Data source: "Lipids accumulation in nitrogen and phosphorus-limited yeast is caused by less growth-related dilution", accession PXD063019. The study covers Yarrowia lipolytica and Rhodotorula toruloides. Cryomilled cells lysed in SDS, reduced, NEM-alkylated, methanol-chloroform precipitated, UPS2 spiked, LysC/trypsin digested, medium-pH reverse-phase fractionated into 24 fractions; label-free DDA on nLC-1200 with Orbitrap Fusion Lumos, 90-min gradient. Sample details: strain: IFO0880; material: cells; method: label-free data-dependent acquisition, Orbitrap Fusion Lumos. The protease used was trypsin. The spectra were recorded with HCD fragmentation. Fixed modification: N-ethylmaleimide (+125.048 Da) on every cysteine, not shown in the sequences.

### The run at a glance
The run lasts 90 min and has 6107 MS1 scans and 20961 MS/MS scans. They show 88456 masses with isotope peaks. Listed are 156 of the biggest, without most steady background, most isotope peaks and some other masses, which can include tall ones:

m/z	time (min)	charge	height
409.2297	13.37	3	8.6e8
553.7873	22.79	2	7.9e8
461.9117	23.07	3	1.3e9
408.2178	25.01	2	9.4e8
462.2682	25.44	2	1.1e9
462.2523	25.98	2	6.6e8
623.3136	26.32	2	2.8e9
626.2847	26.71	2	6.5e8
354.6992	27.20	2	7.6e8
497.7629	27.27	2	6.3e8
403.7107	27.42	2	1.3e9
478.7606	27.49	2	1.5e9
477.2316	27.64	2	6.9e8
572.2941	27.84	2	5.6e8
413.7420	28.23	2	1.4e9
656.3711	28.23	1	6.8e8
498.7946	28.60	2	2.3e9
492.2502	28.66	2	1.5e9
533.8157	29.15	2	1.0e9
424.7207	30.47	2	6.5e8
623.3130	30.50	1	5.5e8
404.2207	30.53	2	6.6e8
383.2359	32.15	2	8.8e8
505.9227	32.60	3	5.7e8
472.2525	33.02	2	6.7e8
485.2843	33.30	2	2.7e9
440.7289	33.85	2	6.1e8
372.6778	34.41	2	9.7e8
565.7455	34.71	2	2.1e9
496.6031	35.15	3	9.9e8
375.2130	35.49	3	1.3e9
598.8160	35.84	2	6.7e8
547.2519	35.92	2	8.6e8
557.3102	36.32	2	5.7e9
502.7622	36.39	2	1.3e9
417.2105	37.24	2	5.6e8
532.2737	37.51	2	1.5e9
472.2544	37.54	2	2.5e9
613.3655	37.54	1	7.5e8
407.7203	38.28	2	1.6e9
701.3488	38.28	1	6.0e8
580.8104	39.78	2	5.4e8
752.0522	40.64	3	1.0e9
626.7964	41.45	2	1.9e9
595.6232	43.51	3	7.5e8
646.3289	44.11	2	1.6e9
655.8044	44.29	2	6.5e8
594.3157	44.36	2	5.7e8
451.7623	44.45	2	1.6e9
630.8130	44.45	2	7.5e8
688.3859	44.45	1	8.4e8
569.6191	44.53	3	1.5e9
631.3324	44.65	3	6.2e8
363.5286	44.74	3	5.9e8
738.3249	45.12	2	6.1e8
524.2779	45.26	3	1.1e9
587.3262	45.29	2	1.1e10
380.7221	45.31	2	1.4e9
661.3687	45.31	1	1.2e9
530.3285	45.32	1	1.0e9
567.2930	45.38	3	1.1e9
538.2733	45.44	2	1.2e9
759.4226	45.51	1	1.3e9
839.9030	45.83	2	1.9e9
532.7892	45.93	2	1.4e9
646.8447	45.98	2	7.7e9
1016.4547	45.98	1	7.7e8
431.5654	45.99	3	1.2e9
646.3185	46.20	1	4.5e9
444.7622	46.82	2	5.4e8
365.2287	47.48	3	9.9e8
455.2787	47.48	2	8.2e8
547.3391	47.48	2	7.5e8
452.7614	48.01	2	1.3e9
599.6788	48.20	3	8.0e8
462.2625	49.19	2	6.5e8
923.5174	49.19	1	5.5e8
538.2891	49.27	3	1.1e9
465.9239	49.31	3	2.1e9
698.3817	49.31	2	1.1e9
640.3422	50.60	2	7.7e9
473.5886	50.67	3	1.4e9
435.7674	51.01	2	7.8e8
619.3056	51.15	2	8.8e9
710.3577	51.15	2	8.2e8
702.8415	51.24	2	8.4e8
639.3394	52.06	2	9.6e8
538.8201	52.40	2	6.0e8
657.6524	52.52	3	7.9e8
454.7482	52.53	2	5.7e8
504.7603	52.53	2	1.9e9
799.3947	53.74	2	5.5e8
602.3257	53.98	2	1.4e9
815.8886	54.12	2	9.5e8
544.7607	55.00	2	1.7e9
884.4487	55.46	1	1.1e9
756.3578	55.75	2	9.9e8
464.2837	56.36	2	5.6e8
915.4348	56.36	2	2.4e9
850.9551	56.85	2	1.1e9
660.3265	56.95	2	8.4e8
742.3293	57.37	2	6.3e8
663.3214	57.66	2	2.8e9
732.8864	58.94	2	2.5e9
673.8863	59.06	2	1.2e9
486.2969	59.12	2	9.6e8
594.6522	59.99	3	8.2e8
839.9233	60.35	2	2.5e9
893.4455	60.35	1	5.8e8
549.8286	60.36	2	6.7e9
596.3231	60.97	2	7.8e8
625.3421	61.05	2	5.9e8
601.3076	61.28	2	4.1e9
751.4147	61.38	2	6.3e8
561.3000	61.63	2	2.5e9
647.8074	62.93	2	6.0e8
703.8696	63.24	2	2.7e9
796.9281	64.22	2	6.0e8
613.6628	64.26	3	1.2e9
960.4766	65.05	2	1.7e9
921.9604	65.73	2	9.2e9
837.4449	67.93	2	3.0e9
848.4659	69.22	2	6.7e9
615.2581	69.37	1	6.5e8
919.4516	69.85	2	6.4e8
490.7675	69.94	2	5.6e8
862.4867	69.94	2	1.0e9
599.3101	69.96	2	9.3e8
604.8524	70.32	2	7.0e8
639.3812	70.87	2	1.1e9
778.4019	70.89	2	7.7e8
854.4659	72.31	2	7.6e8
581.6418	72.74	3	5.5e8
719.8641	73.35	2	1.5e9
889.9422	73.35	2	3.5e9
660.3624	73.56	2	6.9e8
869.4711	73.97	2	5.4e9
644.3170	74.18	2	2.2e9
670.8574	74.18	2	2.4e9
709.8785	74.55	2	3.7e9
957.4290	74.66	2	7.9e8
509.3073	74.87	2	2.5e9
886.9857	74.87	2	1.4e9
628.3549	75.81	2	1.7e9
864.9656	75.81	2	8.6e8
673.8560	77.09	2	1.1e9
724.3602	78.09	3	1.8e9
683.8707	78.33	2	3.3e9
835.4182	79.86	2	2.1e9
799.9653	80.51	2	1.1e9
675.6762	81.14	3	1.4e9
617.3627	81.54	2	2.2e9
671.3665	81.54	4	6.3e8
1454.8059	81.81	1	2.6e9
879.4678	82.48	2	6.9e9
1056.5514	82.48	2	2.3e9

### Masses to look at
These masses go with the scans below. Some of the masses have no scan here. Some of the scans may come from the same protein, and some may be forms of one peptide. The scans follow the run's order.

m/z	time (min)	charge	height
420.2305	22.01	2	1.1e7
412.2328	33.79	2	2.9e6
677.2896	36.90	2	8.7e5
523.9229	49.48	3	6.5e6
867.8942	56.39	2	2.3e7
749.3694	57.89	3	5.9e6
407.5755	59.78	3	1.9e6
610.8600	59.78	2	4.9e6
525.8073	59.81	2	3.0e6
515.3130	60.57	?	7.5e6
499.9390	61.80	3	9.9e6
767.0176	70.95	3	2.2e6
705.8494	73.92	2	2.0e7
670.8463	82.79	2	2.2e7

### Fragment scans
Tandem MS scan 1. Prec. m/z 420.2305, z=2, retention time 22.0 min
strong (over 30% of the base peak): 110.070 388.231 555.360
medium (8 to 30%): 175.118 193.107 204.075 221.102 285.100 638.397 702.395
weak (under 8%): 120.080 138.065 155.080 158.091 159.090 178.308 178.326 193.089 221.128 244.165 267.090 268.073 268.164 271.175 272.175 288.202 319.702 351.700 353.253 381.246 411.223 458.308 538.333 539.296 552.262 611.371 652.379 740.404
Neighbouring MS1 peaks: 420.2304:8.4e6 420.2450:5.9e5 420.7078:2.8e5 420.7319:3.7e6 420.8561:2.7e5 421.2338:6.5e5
Interpretation: HM[+15.9949]PGLIR (prob. 0.99)
Source protein: Inorganic pyrophosphatase (AAT19DRAFT_15879, A0A2T0A5B7)
Peak annotations: immonium H 110.070; internal-PG 155.080; y(1)-17 158.091; y(1) 175.118; b(2)-64 221.102; b(2)-18 267.090; internal-PGL 268.164; y(2)-17 271.175; b(2) 285.100; y(2) 288.202; y(6)-64^2 319.702; y(6)^2 351.700; internal-PGLI 381.246; prec-64^2 388.231; prec-18^2 411.223; y(4) 458.308; y(5)-17 538.333; b(5) 552.262; y(5) 555.360; y(6)-64 638.397; y(6) 702.395

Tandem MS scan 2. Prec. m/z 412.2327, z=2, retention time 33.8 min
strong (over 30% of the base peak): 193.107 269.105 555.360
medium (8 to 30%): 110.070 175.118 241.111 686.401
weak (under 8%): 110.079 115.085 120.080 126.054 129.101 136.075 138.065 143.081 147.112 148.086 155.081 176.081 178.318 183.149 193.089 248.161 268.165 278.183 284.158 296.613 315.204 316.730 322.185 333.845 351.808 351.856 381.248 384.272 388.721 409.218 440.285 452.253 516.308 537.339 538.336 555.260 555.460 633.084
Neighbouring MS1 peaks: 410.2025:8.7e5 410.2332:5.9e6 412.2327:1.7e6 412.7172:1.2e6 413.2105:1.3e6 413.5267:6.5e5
Relative to scan 1, the neutral mass is about 16.00 Da lighter. Shared peaks include scan 1's y(1) and y(5). Moved by the same mass: that scan's b(2) to 269.105, y(6) to 686.401.
Interpretation: HMPGLIR (prob. 0.70); or another sequence or form (prob. 0.30)
Source protein: Inorganic pyrophosphatase (AAT19DRAFT_15879, A0A2T0A5B7), if the peptide is right
Peak annotations: immonium H 110.070; internal-PG 155.081; y(1) 175.118; a(2) 241.111; internal-PGL 268.165; b(2) 269.105; y(5)^2 278.183; internal-PGLI 381.248; y(5)-17 538.336; y(5) 555.360; y(6) 686.401

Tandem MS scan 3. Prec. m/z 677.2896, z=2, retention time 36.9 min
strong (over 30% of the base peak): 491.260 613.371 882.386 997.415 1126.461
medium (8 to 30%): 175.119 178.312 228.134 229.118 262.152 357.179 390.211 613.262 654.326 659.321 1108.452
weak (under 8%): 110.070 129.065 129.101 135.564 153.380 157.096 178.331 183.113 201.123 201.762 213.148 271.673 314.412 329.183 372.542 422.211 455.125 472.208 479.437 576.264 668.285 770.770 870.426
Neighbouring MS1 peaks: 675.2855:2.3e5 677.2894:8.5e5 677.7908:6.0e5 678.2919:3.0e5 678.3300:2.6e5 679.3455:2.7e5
Interpretation: AGVEDCYTQSR (prob. 0.99)
Source protein: Small ribosomal subunit protein uS5 (FGENESH: predicted gene_3.548, A0A061AXW8)
Peak annotations: b(2) 129.065; y(1) 175.119; internal-VE-28 201.123; b(3) 228.134; internal-VE 229.118; y(2) 262.152; a(4) 329.183; b(4) 357.179; y(3) 390.211; b(5) 472.208; y(4) 491.260; y(9)^2 613.262; y(5) 654.326; prec-18^2 668.285; y(6) 882.386; y(7) 997.415; y(8)-18 1108.452; y(8) 1126.461

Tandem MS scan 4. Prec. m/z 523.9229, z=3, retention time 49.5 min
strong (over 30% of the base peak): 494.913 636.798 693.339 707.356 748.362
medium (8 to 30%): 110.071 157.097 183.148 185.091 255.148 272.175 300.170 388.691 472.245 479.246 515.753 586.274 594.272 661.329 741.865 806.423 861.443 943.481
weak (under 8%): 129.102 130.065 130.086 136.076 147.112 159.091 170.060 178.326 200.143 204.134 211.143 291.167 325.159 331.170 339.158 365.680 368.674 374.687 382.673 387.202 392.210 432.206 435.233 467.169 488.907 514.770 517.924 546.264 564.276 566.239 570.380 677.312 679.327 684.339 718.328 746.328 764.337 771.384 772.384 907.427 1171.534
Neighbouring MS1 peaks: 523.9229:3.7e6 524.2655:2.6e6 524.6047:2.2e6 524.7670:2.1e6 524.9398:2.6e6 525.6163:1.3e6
Interpretation: SPITCHVLDSTSGK (prob. 0.99)
Source protein: hydroxyisourate hydrolase (FGENESH: predicted gene_1.646, A0A0K3C8I9)
Peak annotations: immonium H 110.071; y(1)-18 129.102; y(1)-17 130.086; y(1) 147.112; a(2) 157.097; internal-PI-28 183.148; b(2) 185.091; y(2) 204.134; internal-PI 211.143; y(3) 291.167; b(6)^2 382.673; y(4) 392.210; b(7)^2 432.206; internal-TCH 467.169; y(9)^2 472.245; y(5) 479.246; y(13)^3 494.913; prec-18^3 517.924; b(9)^2 546.264; internal-TCHV 566.239; y(10)^2 586.274; y(6) 594.272; y(11)^2 636.798; y(12)-18^2 684.339; y(12)^2 693.339; y(7) 707.356; y(13)^2 741.865; b(6)-18 746.328; b(6) 764.337; y(8) 806.423; y(9) 943.481; y(10) 1171.534

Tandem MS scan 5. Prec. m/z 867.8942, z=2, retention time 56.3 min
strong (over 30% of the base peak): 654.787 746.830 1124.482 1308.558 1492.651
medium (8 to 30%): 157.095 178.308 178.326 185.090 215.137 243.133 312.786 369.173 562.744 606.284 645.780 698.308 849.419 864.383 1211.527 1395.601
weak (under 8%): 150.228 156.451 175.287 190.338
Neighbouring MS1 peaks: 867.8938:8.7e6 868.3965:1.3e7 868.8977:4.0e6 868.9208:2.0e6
Interpretation: IEPSPSPYEEYSSHL (prob. 0.99)
Source protein: Small ribosomal subunit protein uS5 (FGENESH: predicted gene_3.548, A0A061AXW8)
Peak annotations: internal-PS-28 157.095; internal-PS 185.090; a(2) 215.137; b(2) 243.133; internal-PSPS 369.173; y(9)^2 562.744; y(5) 606.284; y(11)-18^2 645.780; y(11)^2 654.787; y(12)^2 698.308; y(13)^2 746.830; y(9) 1124.482; y(10) 1211.527; y(11) 1308.558; y(12) 1395.601; y(13) 1492.651

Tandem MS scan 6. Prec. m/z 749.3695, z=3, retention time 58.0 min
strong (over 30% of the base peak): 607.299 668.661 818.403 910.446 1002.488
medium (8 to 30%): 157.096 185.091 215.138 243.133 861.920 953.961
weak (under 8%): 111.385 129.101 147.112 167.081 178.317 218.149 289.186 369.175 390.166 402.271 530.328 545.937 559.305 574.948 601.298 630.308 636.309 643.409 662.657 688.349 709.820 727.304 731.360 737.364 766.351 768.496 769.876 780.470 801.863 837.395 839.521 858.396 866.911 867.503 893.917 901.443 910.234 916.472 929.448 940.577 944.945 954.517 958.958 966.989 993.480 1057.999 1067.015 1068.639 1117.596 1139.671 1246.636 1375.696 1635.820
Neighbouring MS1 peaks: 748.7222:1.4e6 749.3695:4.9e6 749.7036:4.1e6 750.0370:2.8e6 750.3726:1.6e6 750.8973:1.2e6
Relative to scan 5, this peptide measures about 511.31 Da heavier. Recurring here: scan 5's b(2). Shifted by that mass, divided by the ion's charge: scan 5's y(5) to 1117.596 (y(10) here), y(9)^2 to 818.403 (y(14)^2 here), y(11)^2 to 910.446 (y(16)^2 here), y(12)^2 to 953.961 (y(17)^2 here), y(13)^2 to 1002.488 (y(18)^2 here).
Interpretation: IEPSPSPYEEYSSHLQLAAK (prob. 0.99)
Source protein: Small ribosomal subunit protein uS5 (FGENESH: predicted gene_3.548, A0A061AXW8)
Peak annotations: y(1)-18 129.101; y(1) 147.112; internal-PS-28 157.096; internal-PS-18 167.081; internal-PS 185.091; a(2) 215.138; y(2) 218.149; b(2) 243.133; y(3) 289.186; internal-PSPS 369.175; internal-PYE 390.166; y(4) 402.271; y(5) 530.328; y(10)^2 559.305; y(17)^3 636.309; y(6) 643.409; y(18)^3 668.661; y(12)^2 688.349; y(13)^2 769.876; y(7) 780.470; y(14)^2 818.403; y(15)^2 861.920; y(8) 867.503; y(16)-18^2 901.443; y(16)^2 910.446; y(17)-18^2 944.945; y(17)^2 953.961; y(18)-18^2 993.480; y(18)^2 1002.488; y(19)-18^2 1057.999; y(19)^2 1067.015; y(10) 1117.596; y(11) 1246.636; y(12) 1375.696

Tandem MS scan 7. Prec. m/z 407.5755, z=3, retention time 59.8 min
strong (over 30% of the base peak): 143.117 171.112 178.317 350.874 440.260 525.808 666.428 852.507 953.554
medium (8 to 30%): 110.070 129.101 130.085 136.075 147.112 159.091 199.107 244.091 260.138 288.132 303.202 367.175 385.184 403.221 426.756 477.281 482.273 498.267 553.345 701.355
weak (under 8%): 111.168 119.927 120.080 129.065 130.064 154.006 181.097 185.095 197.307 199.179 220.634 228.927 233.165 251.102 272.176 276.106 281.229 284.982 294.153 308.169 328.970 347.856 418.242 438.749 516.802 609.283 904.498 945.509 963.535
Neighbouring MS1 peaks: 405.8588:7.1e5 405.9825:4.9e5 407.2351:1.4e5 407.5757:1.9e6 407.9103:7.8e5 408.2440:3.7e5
Interpretation: AVPTWLIHGVK (prob. 0.99)
Source protein: RHTO0S08e00188g1_1 (RHTO0S_08e00188g, A0A061B0J0)
Peak annotations: immonium H 110.070; y(1)-18 129.101; y(1)-17 130.085; a(2) 143.117; y(1) 147.112; immonium W 159.091; b(2) 171.112; internal-PT-18 181.097; internal-PT 199.107; y(4)^2 220.634; internal-TW-28 260.138; internal-TW 288.132; internal-HGV 294.153; y(3) 303.202; internal-IHG 308.169; y(9)^3 350.874; internal-PTW-18 367.175; internal-PTW 385.184; y(7)-17^2 418.242; y(7)^2 426.756; y(4) 440.260; y(8)^2 477.281; internal-PTWL 498.267; y(9)-18^2 516.802; y(9)^2 525.808; y(5) 553.345; y(6) 666.428; y(7) 852.507; y(8) 953.554

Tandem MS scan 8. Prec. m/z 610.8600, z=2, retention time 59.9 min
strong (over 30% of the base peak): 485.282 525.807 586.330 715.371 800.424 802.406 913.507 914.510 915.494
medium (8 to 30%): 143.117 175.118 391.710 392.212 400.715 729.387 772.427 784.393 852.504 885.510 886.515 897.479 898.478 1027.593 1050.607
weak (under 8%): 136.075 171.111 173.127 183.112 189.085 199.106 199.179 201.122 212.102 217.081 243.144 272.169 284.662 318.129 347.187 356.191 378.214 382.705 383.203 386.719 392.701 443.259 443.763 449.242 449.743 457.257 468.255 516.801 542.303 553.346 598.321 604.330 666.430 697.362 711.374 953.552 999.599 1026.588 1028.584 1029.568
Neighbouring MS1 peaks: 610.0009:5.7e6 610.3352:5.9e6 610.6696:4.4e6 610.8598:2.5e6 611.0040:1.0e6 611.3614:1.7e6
Same neutral mass as scan 7, at another charge and at about the same time. Shared peaks include scan 7's b(2), y(5), y(6), y(7), y(8) and y(9)^2.
Interpretation: AVPTWLIHGVK (prob. 0.95)
Source protein: RHTO0S08e00188g1_1 (RHTO0S_08e00188g, A0A061B0J0)
Peak annotations: a(2) 143.117; b(2) 171.111; y(9)-18^2 516.801; y(9)^2 525.807; y(5) 553.346; y(6) 666.430; y(7) 852.504; y(8) 953.552; y(9) 1050.607
Looks chimeric with: LRDGLSSAILSETPNVR [z=3] - y(1) 175.118; y(4) 485.282; y(5) 586.330; y(6) 715.371; b(7) 729.387; b(8) 800.424; y(7) 802.406; b(9) 913.507; b(10) 1026.588

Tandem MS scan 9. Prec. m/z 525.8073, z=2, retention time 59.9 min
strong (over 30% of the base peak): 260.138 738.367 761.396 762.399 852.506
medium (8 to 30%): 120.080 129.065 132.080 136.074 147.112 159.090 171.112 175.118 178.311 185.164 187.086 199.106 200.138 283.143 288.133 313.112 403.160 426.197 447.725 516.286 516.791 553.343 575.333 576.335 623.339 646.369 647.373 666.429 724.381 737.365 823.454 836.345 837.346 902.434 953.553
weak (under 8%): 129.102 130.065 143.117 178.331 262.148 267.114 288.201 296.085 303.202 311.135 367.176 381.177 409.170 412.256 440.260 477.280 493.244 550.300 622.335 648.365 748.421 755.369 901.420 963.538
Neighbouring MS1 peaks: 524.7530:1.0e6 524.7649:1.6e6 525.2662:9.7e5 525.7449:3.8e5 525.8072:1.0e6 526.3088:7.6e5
Compared with scan 7, this peptide measures about 170.10 Da lighter. Shared peaks include that scan's y(1), y(3), y(4), y(5), y(6), y(7), y(8) and y(8)^2.
Interpretation: PTWLIHGVK (prob. 0.99)
Source protein: RHTO0S08e00188g1_1 (RHTO0S_08e00188g, A0A061B0J0)
Peak annotations: y(1)-18 129.102; y(1) 147.112; immonium W 159.090; a(2) 171.112; b(2) 199.106; y(3) 303.202; b(3)-18 367.176; y(4) 440.260; y(8)^2 477.280; y(5) 553.343; y(6) 666.429; y(7) 852.506; y(8) 953.553

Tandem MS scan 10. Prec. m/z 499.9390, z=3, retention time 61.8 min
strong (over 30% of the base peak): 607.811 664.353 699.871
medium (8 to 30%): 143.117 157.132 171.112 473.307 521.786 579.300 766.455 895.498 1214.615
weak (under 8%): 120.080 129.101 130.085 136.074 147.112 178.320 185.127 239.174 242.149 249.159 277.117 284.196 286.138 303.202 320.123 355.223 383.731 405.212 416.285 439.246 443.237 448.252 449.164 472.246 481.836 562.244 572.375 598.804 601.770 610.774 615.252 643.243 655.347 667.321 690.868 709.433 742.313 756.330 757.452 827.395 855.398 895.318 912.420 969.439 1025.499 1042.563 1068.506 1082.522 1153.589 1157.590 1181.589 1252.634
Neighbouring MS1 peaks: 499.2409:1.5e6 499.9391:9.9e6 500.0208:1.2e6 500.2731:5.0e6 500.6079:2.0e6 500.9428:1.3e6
Interpretation: VAIGDFEGHVGLGVK (prob. 0.99)
Source protein: Small ribosomal subunit protein uS5 (FGENESH: predicted gene_3.548, A0A061AXW8)
Peak annotations: immonium F 120.080; y(1)-18 129.101; y(1)-17 130.085; a(2) 143.117; y(1) 147.112; internal-AI-28 157.132; b(2) 171.112; internal-AI 185.127; internal-AIG 242.149; internal-FE 277.117; b(3) 284.196; internal-IGD 286.138; y(3) 303.202; internal-GDF 320.123; y(7)^2 355.223; y(8)^2 383.731; y(4) 416.285; y(9)-18^2 439.246; y(13)^3 443.237; y(9)^2 448.252; internal-GDFE 449.164; y(5) 473.307; y(10)^2 521.786; y(6) 572.375; y(11)^2 579.300; y(12)-18^2 598.804; y(12)^2 607.811; y(13)-18^2 655.347; y(13)^2 664.353; y(14)-18^2 690.868; y(14)^2 699.871; y(7) 709.433; y(8) 766.455; y(9) 895.498; b(10) 1025.499; y(10) 1042.563; b(11) 1082.522; y(11) 1157.590; y(12) 1214.615; b(13) 1252.634

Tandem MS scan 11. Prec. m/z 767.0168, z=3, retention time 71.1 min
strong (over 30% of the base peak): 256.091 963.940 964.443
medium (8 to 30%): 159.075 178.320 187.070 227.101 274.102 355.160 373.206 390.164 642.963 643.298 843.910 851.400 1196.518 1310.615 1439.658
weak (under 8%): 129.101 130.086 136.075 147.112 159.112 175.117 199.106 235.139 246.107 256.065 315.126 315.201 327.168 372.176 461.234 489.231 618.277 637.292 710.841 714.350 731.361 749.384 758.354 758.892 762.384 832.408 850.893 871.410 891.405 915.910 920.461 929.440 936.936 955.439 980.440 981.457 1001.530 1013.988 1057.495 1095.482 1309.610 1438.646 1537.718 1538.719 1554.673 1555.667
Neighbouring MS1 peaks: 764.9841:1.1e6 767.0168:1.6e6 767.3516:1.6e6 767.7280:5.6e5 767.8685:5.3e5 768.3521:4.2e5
Interpretation: DASVPEYVELTDEHCLPEK (prob. 0.99)
Source protein: Transcription factor BYE1 (AAT19DRAFT_10298, A0A2T0A0A4)
Peak annotations: y(1)-18 129.101; y(1)-17 130.086; immonium Y 136.075; y(1) 147.112; a(2) 159.075; b(2) 187.070; internal-PE-28 199.106; internal-PE 227.101; y(4)-17^2 235.139; a(3) 246.107; b(3)-18 256.091; b(3) 274.102; b(4)-18 355.160; y(3) 373.206; internal-PEY 390.164; internal-VPEY 489.231; internal-PEYVE 618.277; y(5) 714.350; internal-PEYVEL 731.361; y(13)^2 850.893; y(6) 851.400; y(15)-17^2 955.439; b(16)^2 963.940; y(7) 980.440; y(8) 1095.482; y(9) 1196.518; y(10) 1309.610; y(10) isotope 1310.615; y(11) 1438.646; y(11) isotope 1439.658; y(12) 1537.718; y(12) isotope 1538.719

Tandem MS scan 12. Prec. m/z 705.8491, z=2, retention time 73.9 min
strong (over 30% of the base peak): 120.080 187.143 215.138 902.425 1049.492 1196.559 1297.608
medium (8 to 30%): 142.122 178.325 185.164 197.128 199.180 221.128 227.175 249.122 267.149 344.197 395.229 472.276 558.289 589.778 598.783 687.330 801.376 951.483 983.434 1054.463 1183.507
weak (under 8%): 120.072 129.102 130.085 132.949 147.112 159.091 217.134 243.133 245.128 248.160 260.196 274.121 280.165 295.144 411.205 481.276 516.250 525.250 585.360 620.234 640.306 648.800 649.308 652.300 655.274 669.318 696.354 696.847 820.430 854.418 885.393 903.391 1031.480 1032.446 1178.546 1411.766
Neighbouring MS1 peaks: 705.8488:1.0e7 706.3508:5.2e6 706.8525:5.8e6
Interpretation: ITFFTNEYFTK (prob. 0.99)
Source protein: hydroxyisourate hydrolase (FGENESH: predicted gene_1.646, A0A0K3C8I9)
Peak annotations: immonium F 120.080; y(1)-18 129.102; y(1)-17 130.085; y(1) 147.112; a(2) 187.143; b(2)-18 197.128; b(2) 215.138; internal-TF-28 221.128; y(2) 248.160; internal-TF 249.122; internal-FF-28 267.149; internal-FF 295.144; b(3)-18 344.197; y(3) 395.229; y(8)^2 525.250; y(4) 558.289; y(9)-18^2 589.778; y(9)^2 598.783; y(10)-18^2 640.306; y(10)^2 649.308; y(5)-18 669.318; y(5) 687.330; prec-18^2 696.847; y(6) 801.376; y(7)-17 885.393; y(7) 902.425; y(8)-18 1031.480; y(8) 1049.492; y(9)-18 1178.546; y(9) 1196.559; y(10) 1297.608

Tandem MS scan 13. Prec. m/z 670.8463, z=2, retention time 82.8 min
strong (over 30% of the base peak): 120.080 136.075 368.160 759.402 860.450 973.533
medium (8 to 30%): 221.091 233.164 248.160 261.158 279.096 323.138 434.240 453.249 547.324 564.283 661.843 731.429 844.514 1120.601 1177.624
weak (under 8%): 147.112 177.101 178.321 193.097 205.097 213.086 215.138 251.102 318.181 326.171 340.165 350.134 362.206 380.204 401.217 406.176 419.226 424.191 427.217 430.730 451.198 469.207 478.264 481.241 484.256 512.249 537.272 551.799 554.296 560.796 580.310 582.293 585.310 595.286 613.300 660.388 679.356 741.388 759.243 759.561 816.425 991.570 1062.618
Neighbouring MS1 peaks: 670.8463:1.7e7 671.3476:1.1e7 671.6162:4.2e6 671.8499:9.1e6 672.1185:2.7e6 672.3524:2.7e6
Interpretation: YGFLTPDLWTK (prob. 0.99)
Source protein: Small ribosomal subunit protein uS5 (FGENESH: predicted gene_3.548, A0A061AXW8)
Peak annotations: immonium F 120.080; immonium Y 136.075; y(1) 147.112; internal-GF-28 177.101; a(2) 193.097; internal-GF 205.097; internal-PD 213.086; internal-LT 215.138; b(2) 221.091; internal-FL-28 233.164; y(2) 248.160; internal-FL 261.158; internal-GFL 318.181; internal-PDL 326.171; a(3) 340.165; internal-FLT 362.206; b(3) 368.160; y(6)^2 380.204; internal-LWT 401.217; internal-GFLT 419.226; internal-LTPD 427.217; y(7)^2 430.730; y(3) 434.240; a(4) 453.249; y(8)-18^2 478.264; b(4) 481.241; internal-PDLW 512.249; y(4) 547.324; y(9)-18^2 551.799; a(5) 554.296; b(5)-18 564.283; y(10)-18^2 580.310; b(5) 582.293; internal-PDLWT 613.300; prec-18^2 661.843; y(6)-18 741.388; y(6) 759.402; y(7) 860.450; y(8) 973.533; y(9) 1120.601; y(10) 1177.624

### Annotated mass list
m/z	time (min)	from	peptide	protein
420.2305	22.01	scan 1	HM[+15.9949]PGLIR	Inorganic pyrophosphatase (A0A2T0A5B7)
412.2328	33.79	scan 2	HMPGLIR (uncertain)	Inorganic pyrophosphatase (A0A2T0A5B7), if the peptide is right
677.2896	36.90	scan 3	AGVEDCYTQSR	Small ribosomal subunit protein uS5 (A0A061AXW8)
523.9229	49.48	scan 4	SPITCHVLDSTSGK	hydroxyisourate hydrolase (A0A0K3C8I9)
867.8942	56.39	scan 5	IEPSPSPYEEYSSHL	Small ribosomal subunit protein uS5 (A0A061AXW8)
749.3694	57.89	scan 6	IEPSPSPYEEYSSHLQLAAK	Small ribosomal subunit protein uS5 (A0A061AXW8)
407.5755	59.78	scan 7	AVPTWLIHGVK	RHTO0S08e00188g1_1 (A0A061B0J0)
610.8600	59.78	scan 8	AVPTWLIHGVK	RHTO0S08e00188g1_1 (A0A061B0J0)
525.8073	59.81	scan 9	PTWLIHGVK	RHTO0S08e00188g1_1 (A0A061B0J0)
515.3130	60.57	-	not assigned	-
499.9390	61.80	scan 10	VAIGDFEGHVGLGVK	Small ribosomal subunit protein uS5 (A0A061AXW8)
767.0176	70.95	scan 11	DASVPEYVELTDEHCLPEK	Transcription factor BYE1 (A0A2T0A0A4)
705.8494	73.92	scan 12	ITFFTNEYFTK	hydroxyisourate hydrolase (A0A0K3C8I9)
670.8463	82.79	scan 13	YGFLTPDLWTK	Small ribosomal subunit protein uS5 (A0A061AXW8)

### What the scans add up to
- Scans 3, 5, 6, 10 and 13: 5 peptides of Small ribosomal subunit protein uS5 (FGENESH: predicted gene_3.548, A0A061AXW8). These scans cover residues 105-119, 194-204 and 225-255 of its 258 residues.
- Scans 4 and 12: 2 peptides of hydroxyisourate hydrolase (FGENESH: predicted gene_1.646, A0A0K3C8I9). These scans cover residues 237-250 and 298-308 of its 348 residues.
- Scans 7, 8 and 9: 2 peptides of RHTO0S08e00188g1_1 (RHTO0S_08e00188g, A0A061B0J0). These scans cover residues 214-224 of its 271 residues.